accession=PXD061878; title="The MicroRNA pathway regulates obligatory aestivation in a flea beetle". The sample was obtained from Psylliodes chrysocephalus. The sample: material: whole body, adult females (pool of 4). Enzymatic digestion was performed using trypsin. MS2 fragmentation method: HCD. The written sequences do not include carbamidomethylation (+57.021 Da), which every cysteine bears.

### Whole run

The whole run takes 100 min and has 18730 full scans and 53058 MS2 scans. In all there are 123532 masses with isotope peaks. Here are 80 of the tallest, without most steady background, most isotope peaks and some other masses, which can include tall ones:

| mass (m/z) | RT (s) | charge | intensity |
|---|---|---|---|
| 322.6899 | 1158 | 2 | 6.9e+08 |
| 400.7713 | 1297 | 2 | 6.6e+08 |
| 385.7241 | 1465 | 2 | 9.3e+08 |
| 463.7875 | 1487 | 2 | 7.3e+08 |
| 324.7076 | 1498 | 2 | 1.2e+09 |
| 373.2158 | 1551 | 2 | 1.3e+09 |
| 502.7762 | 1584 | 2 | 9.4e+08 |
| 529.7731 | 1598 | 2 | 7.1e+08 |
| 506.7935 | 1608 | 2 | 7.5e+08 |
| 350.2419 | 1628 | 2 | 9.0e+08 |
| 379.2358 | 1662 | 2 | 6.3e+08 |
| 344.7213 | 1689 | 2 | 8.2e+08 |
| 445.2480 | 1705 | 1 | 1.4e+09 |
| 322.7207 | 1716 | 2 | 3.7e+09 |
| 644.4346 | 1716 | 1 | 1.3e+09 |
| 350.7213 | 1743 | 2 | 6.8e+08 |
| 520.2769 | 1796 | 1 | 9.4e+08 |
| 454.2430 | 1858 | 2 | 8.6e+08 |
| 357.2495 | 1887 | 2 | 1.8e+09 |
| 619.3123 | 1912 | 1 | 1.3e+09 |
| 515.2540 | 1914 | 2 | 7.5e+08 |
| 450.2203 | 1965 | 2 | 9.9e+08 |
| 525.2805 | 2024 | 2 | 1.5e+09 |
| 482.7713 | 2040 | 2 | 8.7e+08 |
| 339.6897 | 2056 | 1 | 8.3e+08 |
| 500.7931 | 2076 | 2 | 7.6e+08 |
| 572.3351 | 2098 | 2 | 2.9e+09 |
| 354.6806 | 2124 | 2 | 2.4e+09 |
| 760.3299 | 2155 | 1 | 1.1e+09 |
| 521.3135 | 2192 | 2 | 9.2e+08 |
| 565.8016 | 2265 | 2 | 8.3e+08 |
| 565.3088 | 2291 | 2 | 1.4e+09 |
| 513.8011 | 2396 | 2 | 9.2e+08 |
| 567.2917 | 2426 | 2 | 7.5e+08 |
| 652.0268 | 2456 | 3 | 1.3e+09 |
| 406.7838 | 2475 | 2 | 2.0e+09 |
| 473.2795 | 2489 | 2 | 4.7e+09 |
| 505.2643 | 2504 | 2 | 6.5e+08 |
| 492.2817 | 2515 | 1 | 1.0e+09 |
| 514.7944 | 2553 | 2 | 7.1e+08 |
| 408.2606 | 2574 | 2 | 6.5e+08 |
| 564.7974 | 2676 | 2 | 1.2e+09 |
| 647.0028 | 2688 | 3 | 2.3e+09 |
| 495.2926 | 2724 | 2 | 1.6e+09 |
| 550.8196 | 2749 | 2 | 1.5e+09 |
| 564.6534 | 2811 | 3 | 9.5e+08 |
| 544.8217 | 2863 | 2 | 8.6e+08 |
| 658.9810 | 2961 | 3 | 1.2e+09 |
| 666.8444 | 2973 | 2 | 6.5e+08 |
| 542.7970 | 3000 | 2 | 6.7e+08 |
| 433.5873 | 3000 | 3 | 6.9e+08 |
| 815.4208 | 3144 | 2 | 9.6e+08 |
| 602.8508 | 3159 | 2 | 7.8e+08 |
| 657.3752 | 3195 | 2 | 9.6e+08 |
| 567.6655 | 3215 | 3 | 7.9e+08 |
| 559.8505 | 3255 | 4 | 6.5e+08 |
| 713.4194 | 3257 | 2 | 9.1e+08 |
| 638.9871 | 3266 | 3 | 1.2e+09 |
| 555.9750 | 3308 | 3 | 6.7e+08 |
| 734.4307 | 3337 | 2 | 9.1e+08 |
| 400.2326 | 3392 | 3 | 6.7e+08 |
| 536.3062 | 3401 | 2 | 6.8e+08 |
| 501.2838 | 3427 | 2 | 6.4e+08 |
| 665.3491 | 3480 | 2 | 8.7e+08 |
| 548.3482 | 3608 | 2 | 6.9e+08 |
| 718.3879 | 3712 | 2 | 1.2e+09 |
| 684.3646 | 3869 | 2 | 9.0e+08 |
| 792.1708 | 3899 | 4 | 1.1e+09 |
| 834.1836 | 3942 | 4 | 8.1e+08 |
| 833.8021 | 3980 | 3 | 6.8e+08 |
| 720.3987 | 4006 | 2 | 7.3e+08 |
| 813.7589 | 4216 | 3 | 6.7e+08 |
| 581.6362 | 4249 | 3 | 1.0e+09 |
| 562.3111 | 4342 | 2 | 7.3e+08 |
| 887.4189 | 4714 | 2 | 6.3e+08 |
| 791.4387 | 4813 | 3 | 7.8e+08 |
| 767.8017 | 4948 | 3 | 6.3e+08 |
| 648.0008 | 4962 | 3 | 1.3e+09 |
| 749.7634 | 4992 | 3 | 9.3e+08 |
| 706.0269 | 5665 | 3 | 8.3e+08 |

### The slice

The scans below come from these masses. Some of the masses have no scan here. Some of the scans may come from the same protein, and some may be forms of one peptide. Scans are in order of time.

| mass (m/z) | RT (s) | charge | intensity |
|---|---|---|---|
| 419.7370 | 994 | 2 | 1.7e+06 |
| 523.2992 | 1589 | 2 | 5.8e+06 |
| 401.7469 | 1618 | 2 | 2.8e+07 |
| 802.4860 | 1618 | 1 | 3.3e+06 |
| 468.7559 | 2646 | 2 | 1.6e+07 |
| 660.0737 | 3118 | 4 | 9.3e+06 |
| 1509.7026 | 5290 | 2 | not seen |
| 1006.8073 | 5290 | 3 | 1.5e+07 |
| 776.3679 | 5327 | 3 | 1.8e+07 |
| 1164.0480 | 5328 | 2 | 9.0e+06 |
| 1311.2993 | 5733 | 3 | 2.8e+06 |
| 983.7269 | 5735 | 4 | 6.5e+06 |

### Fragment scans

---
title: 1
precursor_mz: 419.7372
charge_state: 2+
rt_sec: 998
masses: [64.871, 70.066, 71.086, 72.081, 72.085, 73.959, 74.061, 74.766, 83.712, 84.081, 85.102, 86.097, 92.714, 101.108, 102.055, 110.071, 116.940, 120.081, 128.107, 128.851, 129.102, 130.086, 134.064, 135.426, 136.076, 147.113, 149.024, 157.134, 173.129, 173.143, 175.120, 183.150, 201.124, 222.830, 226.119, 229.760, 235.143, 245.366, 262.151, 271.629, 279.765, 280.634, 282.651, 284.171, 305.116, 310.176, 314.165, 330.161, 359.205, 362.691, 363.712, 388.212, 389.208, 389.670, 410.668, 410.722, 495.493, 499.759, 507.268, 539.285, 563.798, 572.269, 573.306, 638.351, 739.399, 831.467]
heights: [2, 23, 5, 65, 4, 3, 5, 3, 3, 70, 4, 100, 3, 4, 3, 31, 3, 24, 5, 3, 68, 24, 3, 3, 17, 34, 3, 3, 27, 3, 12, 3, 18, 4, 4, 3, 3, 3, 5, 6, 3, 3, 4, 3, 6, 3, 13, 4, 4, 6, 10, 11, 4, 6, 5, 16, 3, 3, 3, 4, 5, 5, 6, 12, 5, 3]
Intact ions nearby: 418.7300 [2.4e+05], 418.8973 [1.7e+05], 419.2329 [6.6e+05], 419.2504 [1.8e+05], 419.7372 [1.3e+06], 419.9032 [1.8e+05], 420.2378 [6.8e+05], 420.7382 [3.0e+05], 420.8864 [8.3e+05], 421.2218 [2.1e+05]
Call: VTVTQYK
Posterior probability: 75%
Next best: something unlisted - 25%
Source protein: Tubulin polymerization-promoting protein homolog (PSYICH_LOCUS12262, A0A9P0D5M3), if the peptide is right
Fragment assignments: 72.081: imm V, 74.061: imm T, 84.081: imm K-NH3, 101.108: imm K, 129.102: y1-H2O, 130.086: y1-NH3, 136.076: imm Y, 147.113: y1, 173.129: a2, 201.124: b2, 310.176: y2, 539.285: y4, 638.351: y5, 739.399: y6

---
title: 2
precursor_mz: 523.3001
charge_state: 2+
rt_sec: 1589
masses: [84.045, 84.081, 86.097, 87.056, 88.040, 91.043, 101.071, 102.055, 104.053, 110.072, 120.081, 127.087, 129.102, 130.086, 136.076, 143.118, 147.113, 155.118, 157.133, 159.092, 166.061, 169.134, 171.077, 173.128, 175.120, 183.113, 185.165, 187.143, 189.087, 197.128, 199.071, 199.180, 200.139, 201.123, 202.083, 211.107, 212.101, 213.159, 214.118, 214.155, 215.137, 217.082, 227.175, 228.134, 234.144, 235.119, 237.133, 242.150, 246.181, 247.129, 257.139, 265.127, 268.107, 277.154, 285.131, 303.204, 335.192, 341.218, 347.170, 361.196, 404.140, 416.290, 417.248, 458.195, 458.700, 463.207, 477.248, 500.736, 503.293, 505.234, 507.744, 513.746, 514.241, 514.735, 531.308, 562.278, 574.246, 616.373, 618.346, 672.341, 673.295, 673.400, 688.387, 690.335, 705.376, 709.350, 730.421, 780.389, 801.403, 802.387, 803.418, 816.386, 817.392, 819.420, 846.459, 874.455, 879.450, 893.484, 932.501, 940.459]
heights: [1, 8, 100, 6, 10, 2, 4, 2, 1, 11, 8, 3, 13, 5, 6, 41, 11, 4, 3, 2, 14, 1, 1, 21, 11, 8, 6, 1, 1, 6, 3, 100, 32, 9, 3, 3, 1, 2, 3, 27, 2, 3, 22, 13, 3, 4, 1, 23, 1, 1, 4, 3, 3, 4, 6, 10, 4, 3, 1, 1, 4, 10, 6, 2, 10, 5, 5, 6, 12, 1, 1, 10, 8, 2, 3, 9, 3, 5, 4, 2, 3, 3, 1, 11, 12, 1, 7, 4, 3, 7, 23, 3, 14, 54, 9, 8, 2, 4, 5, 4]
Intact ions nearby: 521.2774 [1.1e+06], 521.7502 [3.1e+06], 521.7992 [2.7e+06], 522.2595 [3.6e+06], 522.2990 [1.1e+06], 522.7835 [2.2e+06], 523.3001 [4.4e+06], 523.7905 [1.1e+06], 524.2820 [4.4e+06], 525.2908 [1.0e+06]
Call: LINSSDIGVK
Posterior probability: 99%
Next best: none found
Source protein: AAA+ ATPase domain-containing protein (PSYICH_LOCUS7359, A0A9P0CQK3)
Fragment assignments: 84.081: imm K-NH3, 86.097: imm L/I, 87.056: imm N, 88.040: imm D, 129.102: y1-H2O, 130.086: y1-NH3, 147.113: y1, 199.180: a2, 227.175: b2, 246.181: y2, 303.204: y3, 341.218: b3, 404.140: NSSD internal, 416.290: y4, 531.308: y5, 618.346: y6, 705.376: y7, 801.403: y8-H2O, 802.387: y8-NH3, 819.420: y8, 932.501: y9

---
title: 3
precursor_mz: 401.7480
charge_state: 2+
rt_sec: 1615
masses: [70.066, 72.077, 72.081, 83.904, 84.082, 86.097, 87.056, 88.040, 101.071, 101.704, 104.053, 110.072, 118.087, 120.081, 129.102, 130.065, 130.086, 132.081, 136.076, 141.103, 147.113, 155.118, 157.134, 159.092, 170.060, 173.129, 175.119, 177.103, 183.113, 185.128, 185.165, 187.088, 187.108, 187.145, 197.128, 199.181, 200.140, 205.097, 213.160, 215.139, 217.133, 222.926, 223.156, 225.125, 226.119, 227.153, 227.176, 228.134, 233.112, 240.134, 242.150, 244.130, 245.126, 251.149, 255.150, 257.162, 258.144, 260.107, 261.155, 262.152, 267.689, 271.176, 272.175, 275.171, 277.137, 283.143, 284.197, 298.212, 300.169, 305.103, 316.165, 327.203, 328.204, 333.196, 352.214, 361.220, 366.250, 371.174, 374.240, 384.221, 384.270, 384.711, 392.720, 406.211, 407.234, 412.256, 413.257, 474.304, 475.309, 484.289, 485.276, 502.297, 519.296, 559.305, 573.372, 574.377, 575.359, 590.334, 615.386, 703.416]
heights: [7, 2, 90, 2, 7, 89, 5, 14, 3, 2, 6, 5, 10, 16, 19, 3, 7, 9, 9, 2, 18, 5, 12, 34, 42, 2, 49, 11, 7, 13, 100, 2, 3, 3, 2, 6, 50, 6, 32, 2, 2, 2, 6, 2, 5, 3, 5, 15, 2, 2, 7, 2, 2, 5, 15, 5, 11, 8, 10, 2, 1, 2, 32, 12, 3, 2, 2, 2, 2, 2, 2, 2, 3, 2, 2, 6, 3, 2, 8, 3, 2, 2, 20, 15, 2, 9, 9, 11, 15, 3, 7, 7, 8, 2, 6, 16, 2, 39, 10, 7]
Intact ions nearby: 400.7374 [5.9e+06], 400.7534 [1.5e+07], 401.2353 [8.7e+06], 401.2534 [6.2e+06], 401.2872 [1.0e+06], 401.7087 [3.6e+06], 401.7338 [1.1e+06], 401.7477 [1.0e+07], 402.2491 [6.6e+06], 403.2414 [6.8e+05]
Call: VLALMQK
Posterior probability: 99%
Next best: none found
Source protein: Peroxin-19 (PSYICH_LOCUS5005, A0A9P0GBZ2)
Fragment assignments: 72.081: imm V, 84.082: imm K-NH3, 86.097: imm L/I, 101.071: imm Q, 104.053: imm M, 129.102: y1-H2O, 130.086: y1-NH3, 147.113: y1, 185.165: a2, 213.160: b2, 257.162: y2-H2O, 258.144: y2-NH3, 275.171: y2, 284.197: b3, 298.212: LAL internal, 352.214: y6(2+), 406.211: y3, 519.296: y4, 590.334: y5, 703.416: y6

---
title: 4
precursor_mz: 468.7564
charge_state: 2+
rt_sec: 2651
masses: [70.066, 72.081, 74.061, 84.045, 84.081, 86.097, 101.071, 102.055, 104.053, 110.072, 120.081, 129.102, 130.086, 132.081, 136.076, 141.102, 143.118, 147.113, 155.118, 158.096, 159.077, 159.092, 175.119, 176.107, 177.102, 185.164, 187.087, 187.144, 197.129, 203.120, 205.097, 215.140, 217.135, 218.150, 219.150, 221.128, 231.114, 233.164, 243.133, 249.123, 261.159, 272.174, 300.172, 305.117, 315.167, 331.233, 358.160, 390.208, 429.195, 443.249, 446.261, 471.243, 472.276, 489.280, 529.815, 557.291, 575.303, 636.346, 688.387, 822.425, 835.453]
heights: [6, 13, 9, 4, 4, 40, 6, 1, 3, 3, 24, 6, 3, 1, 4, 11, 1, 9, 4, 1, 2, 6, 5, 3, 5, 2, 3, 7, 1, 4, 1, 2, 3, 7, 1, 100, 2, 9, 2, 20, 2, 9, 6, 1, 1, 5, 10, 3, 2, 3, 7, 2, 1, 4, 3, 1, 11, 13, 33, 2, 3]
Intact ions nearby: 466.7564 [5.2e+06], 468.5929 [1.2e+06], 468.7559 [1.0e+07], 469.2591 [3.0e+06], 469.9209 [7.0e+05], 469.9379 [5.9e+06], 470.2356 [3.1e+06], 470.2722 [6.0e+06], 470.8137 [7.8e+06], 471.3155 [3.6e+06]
Call: TFLEDLAK
Posterior probability: 99%
Next best: none found
Source protein: Tubulin polymerization-promoting protein homolog (PSYICH_LOCUS12262, A0A9P0D5M3)
Fragment assignments: 74.061: a1, 84.045: imm E-H2O, 84.081: imm K-NH3, 86.097: imm L/I, 102.055: imm E, 120.081: imm F, 129.102: y1-H2O, 130.086: y1-NH3, 147.113: y1, 215.140: LE-CO internal, 218.150: y2, 221.128: a2, 231.114: b2-H2O, 233.164: FL-CO internal, 243.133: LE internal, 249.123: b2, 261.159: FL internal, 331.233: y3, 358.160: LED internal, 429.195: EDLA internal, 446.261: y4, 471.243: LEDL internal, 557.291: y5-H2O, 575.303: y5, 688.387: y6, 835.453: y7

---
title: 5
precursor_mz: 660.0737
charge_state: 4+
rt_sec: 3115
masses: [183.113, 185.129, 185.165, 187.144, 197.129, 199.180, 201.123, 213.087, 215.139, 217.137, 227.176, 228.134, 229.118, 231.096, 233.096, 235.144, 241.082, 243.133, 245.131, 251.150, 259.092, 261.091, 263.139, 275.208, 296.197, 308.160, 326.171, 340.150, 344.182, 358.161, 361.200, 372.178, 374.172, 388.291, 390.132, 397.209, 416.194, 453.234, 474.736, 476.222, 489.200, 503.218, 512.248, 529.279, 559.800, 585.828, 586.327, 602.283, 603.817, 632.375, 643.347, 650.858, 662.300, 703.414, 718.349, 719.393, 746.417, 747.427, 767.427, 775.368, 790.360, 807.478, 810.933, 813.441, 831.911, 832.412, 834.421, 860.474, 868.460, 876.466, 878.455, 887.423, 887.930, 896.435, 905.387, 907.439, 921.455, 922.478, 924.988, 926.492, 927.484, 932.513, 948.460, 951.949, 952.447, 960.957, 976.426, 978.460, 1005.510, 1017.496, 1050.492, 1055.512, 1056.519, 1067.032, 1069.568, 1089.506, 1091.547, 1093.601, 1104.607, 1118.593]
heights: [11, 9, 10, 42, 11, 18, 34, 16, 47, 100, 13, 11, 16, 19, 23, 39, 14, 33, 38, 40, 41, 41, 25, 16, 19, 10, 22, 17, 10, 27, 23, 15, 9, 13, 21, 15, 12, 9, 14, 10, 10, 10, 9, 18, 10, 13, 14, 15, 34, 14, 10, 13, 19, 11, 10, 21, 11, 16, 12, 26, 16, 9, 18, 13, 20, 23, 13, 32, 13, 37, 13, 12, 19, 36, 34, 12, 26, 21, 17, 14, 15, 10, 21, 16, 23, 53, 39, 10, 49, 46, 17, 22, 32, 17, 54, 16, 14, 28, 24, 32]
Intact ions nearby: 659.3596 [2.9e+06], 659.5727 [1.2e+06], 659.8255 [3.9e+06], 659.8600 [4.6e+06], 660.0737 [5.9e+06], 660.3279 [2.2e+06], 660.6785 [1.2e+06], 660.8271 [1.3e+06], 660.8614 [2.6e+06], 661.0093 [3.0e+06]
Call: LMEEVLEELNKEQESDSEDIKK as its M+2 isotope
Posterior probability: 99%
Next best: none found
Source protein: Peroxin-19 (PSYICH_LOCUS5005, A0A9P0GBZ2)
Fragment assignments: 217.137: a2, 245.131: b2, 275.208: y2, 340.150: EEV-H2O internal, 358.161: EEV internal, 372.178: LEE internal, 374.172: b3, 388.291: y3, 390.132: MEE internal, 489.200: MEEV internal, 503.218: b4, 602.283: b5, 718.349: y12(2+), 719.393: y6, 775.368: y13(2+), 831.911: y14(2+), 832.412: y14(2+) M+1, 834.421: y7, 887.423: y15-H2O(2+), 887.930: y15-H2O(2+) M+1, 896.435: y15(2+), 921.455: y8, 951.949: y16-H2O(2+), 952.447: y16-NH3(2+), 960.957: y16(2+), 1017.496: y17(2+), 1050.492: y9, 1067.032: y18(2+)

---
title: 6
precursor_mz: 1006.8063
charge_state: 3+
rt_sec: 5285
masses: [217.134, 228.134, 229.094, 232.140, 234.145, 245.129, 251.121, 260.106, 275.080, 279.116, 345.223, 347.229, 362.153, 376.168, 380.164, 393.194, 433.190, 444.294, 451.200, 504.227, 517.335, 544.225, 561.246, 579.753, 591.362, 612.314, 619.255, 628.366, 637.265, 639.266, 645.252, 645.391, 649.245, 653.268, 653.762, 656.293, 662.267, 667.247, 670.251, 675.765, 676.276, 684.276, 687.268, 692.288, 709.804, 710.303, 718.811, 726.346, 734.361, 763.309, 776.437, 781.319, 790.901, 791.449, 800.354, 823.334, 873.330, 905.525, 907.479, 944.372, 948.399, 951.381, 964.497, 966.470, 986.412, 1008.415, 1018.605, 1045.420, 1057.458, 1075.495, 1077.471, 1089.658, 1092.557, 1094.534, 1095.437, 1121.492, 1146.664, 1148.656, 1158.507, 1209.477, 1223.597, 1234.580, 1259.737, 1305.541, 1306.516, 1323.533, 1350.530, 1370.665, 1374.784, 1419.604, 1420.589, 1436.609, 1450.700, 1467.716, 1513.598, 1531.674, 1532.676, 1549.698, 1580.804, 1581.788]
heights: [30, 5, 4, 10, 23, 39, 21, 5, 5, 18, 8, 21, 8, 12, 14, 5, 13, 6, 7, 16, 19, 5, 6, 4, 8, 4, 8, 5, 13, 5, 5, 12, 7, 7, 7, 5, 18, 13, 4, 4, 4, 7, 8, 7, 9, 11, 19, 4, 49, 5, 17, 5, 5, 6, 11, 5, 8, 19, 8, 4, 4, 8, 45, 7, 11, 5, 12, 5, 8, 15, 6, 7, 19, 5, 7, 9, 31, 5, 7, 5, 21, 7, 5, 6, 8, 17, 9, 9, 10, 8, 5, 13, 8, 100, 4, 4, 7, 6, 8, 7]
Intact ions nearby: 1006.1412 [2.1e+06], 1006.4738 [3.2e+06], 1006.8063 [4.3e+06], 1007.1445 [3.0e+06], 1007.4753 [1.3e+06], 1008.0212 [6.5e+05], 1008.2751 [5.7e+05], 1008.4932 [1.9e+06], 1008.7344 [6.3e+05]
Call: MFTAGEGSGQENNLLPFMQGMMQGLLSK as its M+2 isotope
Posterior probability: 99%
Next best: none found
Source protein: Peroxin-19 (PSYICH_LOCUS5005, A0A9P0GBZ2)
Fragment assignments: 217.134: PF-CO internal, 228.134: NL internal, 229.094: NN internal, 234.145: y2, 245.129: PF internal, 251.121: a2, 260.106: MQ internal, 279.116: b2, 347.229: y3, 362.153: b3-H2O, 376.168: PFM internal, 380.164: b3, 433.190: b4-H2O, 451.200: b4, 504.227: PFMQ internal, 517.335: y5, 561.246: PFMQG internal, 619.255: b6-H2O, 628.366: y6-NH3, 637.265: b6, 645.391: y6, 676.276: b7-H2O, 692.288: PFMQGM internal, 734.361: y13(2+), 763.309: b8-H2O, 776.437: y7, 781.319: b8, 790.901: y14(2+), 907.479: y8, 948.399: b10-H2O, 964.497: y9, 1092.557: y10, 1095.437: b11, 1209.477: b12, 1223.597: y11, 1323.533: b13, 1370.665: y12, 1436.609: b14, 1450.700: y13-NH3, 1467.716: y13, 1531.674: b15-H2O, 1532.676: b15-NH3, 1549.698: b15, 1580.804: y14

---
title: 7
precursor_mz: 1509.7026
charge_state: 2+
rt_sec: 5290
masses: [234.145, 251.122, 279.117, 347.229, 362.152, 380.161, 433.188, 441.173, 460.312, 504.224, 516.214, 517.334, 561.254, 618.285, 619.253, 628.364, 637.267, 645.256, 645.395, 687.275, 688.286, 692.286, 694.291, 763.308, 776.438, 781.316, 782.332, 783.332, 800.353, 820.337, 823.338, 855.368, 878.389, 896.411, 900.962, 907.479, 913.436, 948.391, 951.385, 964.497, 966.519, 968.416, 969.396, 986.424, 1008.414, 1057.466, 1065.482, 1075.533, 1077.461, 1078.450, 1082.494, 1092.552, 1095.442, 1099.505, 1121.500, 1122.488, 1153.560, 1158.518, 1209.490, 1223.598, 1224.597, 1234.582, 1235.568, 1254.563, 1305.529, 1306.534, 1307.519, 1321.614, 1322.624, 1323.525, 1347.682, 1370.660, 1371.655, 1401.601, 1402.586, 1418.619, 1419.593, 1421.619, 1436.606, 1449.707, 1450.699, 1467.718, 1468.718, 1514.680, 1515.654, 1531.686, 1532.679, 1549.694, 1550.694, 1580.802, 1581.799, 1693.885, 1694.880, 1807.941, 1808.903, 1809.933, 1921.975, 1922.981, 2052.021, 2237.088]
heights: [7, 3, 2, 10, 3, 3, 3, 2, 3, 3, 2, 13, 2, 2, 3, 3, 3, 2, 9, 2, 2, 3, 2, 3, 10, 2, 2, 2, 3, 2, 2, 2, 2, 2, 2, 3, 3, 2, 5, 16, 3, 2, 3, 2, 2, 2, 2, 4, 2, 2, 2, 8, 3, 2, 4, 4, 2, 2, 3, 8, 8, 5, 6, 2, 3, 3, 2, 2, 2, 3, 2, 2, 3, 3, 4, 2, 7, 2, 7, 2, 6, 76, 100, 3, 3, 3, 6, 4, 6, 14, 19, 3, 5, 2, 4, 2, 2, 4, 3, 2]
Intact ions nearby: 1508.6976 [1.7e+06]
Call: MFTAGEGSGQENNLLPFMQGMMQGLLSK as its M+2 isotope
Posterior probability: 99%
Next best: none found
Source protein: Peroxin-19 (PSYICH_LOCUS5005, A0A9P0GBZ2)
Fragment assignments: 234.145: y2, 251.122: a2, 279.117: b2, 347.229: y3, 362.152: b3-H2O, 380.161: b3, 433.188: b4-H2O, 460.312: y4, 517.334: y5, 561.254: PFMQG internal, 619.253: b6-H2O, 628.364: y6-NH3, 637.267: b6, 645.395: y6, 692.286: PFMQGM internal, 694.291: b7, 763.308: b8-H2O, 776.438: y7, 781.316: b8, 820.337: b9-H2O, 907.479: y8, 948.391: b10-H2O, 964.497: y9, 1075.533: y10-NH3, 1092.552: y10, 1095.442: b11, 1153.560: y21-NH3(2+), 1209.490: b12, 1223.598: y11, 1224.597: y11 M+1, 1305.529: b13-H2O, 1306.534: b13-H2O M+1, 1323.525: b13, 1370.660: y12, 1371.655: y12 M+1, 1418.619: b14-H2O, 1419.593: b14-NH3, 1436.606: b14, 1449.707: y13-H2O, 1450.699: y13-NH3, 1467.718: y13, 1468.718: y13 M+1, 1531.686: b15-H2O, 1532.679: b15-NH3, 1549.694: b15, 1550.694: b15 M+1, 1580.802: y14, 1581.799: y14 M+1, 1693.885: y15, 1694.880: y15 M+1, 1807.941: y16, 1921.975: y17, 1922.981: y17 M+1

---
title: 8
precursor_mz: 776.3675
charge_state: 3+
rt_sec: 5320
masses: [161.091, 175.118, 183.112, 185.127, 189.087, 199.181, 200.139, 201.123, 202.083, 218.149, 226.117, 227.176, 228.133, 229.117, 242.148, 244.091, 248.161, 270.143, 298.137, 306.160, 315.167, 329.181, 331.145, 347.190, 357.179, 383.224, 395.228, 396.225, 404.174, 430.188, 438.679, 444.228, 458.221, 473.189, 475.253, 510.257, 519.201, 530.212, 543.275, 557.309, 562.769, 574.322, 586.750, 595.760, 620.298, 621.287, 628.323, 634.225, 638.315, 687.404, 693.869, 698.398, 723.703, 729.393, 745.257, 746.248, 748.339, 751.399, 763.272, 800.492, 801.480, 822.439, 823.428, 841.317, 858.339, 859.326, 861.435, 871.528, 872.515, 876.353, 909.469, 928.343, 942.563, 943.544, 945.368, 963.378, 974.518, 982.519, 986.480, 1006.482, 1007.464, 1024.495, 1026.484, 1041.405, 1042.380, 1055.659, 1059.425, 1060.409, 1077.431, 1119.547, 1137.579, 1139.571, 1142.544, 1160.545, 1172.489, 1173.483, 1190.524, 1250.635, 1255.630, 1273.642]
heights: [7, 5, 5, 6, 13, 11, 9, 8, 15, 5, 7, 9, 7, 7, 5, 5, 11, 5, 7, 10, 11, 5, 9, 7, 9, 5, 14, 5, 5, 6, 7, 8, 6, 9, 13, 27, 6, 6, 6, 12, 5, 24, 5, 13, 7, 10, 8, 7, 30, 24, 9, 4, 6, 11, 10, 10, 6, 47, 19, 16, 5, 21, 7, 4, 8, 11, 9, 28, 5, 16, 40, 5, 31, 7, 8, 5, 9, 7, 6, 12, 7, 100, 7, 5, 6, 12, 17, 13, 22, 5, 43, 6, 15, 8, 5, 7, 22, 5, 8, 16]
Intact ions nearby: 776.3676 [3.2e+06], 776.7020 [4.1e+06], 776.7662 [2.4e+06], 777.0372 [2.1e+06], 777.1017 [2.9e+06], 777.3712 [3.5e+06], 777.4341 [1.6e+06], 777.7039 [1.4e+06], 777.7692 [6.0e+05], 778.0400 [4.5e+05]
Call: TSNTDDELSNLLDSALQDFTK
Posterior probability: 99%
Next best: none found
Source protein: Peroxin-19 (PSYICH_LOCUS5005, A0A9P0GBZ2)
Fragment assignments: 161.091: a2, 183.112: LS-H2O internal, 185.127: AL internal, 189.087: b2, 199.181: LL-CO internal, 200.139: NL-CO internal, 201.123: LS internal, 202.083: SN internal, 227.176: LL internal, 228.133: NL internal, 229.117: LD internal, 242.148: LQ internal, 244.091: QD internal, 248.161: y2, 315.167: LSN internal, 357.179: LQD internal, 395.228: y3, 404.174: b4, 473.189: DDEL internal, 510.257: y4, 519.201: b5, 620.298: y5-H2O, 621.287: y5-NH3, 634.225: b6, 638.315: y5, 745.257: b7-H2O, 746.248: b7-NH3, 751.399: y6, 763.272: b7, 822.439: y7, 858.339: b8-H2O, 859.326: b8-NH3, 876.353: b8, 909.469: y8, 945.368: b9-H2O, 963.378: b9, 1006.482: y9-H2O, 1007.464: y9-NH3, 1024.495: y9, 1059.425: b10-H2O, 1060.409: b10-NH3, 1077.431: b10, 1137.579: y10, 1172.489: b11-H2O, 1173.483: b11-NH3, 1190.524: b11

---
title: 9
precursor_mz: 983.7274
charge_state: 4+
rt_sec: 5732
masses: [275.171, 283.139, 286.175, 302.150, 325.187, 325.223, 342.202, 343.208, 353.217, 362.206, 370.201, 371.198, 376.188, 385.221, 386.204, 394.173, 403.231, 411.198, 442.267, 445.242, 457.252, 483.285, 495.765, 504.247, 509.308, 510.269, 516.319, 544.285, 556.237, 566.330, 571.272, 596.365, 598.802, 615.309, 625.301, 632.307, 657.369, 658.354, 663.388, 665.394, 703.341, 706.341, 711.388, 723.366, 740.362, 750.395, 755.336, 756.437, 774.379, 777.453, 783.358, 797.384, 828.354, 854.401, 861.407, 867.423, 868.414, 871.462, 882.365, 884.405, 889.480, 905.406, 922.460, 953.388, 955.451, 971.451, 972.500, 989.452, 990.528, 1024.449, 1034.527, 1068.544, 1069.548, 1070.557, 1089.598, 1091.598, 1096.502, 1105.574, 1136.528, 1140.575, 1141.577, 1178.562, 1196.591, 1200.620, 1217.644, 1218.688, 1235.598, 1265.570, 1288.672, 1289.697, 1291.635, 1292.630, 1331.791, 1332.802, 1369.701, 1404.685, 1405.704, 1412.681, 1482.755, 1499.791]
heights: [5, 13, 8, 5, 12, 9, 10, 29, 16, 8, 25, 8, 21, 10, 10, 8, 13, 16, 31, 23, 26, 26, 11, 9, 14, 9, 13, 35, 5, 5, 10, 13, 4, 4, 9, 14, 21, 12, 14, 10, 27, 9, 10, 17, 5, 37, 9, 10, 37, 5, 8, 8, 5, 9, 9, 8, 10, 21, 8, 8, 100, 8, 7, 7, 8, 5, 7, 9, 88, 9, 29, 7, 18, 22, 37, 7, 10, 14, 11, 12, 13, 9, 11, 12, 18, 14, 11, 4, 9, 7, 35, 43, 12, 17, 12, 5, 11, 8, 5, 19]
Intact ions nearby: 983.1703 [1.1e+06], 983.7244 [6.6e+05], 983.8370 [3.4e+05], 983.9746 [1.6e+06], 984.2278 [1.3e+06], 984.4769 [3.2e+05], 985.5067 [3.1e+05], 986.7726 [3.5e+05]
Call: DFIQQAASQFEENFATFLASADPNAQVTPEFIQQK as its M+1 isotope
Posterior probability: 95%
Next best: none found
Source protein: Peroxin-19 (PSYICH_LOCUS5005, A0A9P0GBZ2)
Fragment assignments: 275.171: y2, 283.139: PNA internal, 362.206: TFL internal, 376.188: b3, 385.221: y3-H2O, 386.204: y3-NH3, 403.231: y3, 411.198: PNAQ internal, 445.242: y7(2+), 495.765: y8(2+), 504.247: b4, 510.269: PNAQV internal, 516.319: y4, 632.307: b5, 663.388: y5, 703.341: b6, 750.395: y13(2+), 774.379: b7, 861.407: b8, 871.462: y7-H2O, 889.480: y7, 922.460: y17(2+), 971.451: b9-H2O, 972.500: y8-H2O, 989.452: b9, 990.528: y8, 1089.598: y9, 1136.528: b10, 1200.620: y10-NH3, 1217.644: y10, 1265.570: b11, 1288.672: y11, 1482.755: y13-NH3, 1499.791: y13

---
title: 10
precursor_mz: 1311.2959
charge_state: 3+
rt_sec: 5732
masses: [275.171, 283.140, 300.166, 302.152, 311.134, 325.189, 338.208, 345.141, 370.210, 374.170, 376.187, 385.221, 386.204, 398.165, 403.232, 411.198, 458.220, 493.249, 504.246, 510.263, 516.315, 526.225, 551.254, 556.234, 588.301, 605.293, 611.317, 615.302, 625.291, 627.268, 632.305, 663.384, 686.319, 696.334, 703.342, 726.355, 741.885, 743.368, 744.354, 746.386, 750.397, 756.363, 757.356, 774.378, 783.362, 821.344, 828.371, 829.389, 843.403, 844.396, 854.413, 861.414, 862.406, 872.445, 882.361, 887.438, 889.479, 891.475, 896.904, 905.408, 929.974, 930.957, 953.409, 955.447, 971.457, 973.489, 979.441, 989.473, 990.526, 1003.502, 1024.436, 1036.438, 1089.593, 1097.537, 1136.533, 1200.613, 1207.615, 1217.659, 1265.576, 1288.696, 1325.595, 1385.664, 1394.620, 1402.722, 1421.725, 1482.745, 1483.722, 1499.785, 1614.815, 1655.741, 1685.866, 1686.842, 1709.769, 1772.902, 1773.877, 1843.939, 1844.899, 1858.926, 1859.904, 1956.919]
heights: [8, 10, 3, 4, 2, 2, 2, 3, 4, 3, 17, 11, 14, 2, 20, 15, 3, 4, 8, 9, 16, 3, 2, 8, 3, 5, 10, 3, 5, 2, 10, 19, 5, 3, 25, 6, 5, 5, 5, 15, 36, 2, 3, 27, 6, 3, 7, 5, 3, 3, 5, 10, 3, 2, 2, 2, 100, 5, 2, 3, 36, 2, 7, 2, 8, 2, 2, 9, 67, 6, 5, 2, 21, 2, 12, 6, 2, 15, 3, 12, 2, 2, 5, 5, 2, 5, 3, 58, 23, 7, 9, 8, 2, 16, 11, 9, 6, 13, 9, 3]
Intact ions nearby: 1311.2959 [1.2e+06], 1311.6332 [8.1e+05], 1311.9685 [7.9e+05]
Call: DFIQQAASQFEENFATFLASADPNAQVTPEFIQQK as its M+1 isotope
Posterior probability: 95%
Next best: none found
Source protein: Peroxin-19 (PSYICH_LOCUS5005, A0A9P0GBZ2)
Fragment assignments: 275.171: y2, 283.140: PNA internal, 345.141: ASAD internal, 370.210: IQQ internal, 374.170: PEF internal, 376.187: b3, 385.221: y3-H2O, 386.204: y3-NH3, 398.165: ADPN internal, 403.232: y3, 411.198: PNAQ internal, 504.246: b4, 516.315: y4, 611.317: PNAQVT internal, 632.305: b5, 663.384: y5, 686.319: b6-NH3, 703.342: b6, 741.885: y13-NH3(2+), 746.386: a7, 750.397: y13(2+), 756.363: b7-H2O, 757.356: b7-NH3, 774.378: b7, 843.403: b8-H2O, 844.396: b8-NH3, 861.414: b8, 872.445: y7-NH3, 889.479: y7, 971.457: b9-H2O, 973.489: y8-NH3, 989.473: b9, 990.526: y8, 1089.593: y9, 1136.533: b10, 1200.613: y10-NH3, 1217.659: y10, 1265.576: b11, 1288.696: y11, 1394.620: b12, 1402.722: y12, 1482.745: y13-NH3, 1499.785: y13, 1614.815: y14, 1655.741: b14, 1685.866: y15, 1709.769: b15-NH3, 1772.902: y16, 1843.939: y17

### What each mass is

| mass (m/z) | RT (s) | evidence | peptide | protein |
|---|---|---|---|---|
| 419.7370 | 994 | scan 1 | VTVTQYK (uncertain) | Tubulin polymerization-promoting protein homolog (A0A9P0D5M3), if the peptide is right |
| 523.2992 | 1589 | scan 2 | LINSSDIGVK | AAA+ ATPase domain-containing protein (A0A9P0CQK3) |
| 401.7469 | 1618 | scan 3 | VLALMQK | Peroxin-19 (A0A9P0GBZ2) |
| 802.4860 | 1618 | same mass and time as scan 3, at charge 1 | VLALMQK | Peroxin-19 (A0A9P0GBZ2) |
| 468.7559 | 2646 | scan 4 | TFLEDLAK | Tubulin polymerization-promoting protein homolog (A0A9P0D5M3) |
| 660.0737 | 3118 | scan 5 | LMEEVLEELNKEQESDSEDIKK as its M+2 isotope | Peroxin-19 (A0A9P0GBZ2) |
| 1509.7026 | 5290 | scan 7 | MFTAGEGSGQENNLLPFMQGMMQGLLSK as its M+2 isotope | Peroxin-19 (A0A9P0GBZ2) |
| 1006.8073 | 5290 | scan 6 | MFTAGEGSGQENNLLPFMQGMMQGLLSK as its M+2 isotope | Peroxin-19 (A0A9P0GBZ2) |
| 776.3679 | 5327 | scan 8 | TSNTDDELSNLLDSALQDFTK | Peroxin-19 (A0A9P0GBZ2) |
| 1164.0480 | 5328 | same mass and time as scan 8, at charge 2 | TSNTDDELSNLLDSALQDFTK | Peroxin-19 (A0A9P0GBZ2) |
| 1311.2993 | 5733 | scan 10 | DFIQQAASQFEENFATFLASADPNAQVTPEFIQQK as its M+1 isotope | Peroxin-19 (A0A9P0GBZ2) |
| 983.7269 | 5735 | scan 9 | DFIQQAASQFEENFATFLASADPNAQVTPEFIQQK as its M+1 isotope | Peroxin-19 (A0A9P0GBZ2) |

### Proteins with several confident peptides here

- Scans 3, 5, 6, 7, 8, 9 and 10: 5 peptides of Peroxin-19 (PSYICH_LOCUS5005, A0A9P0GBZ2). These scans cover residues 11-31, 65-99, 157-184, 223-244 and 250-256 of its 299 residues.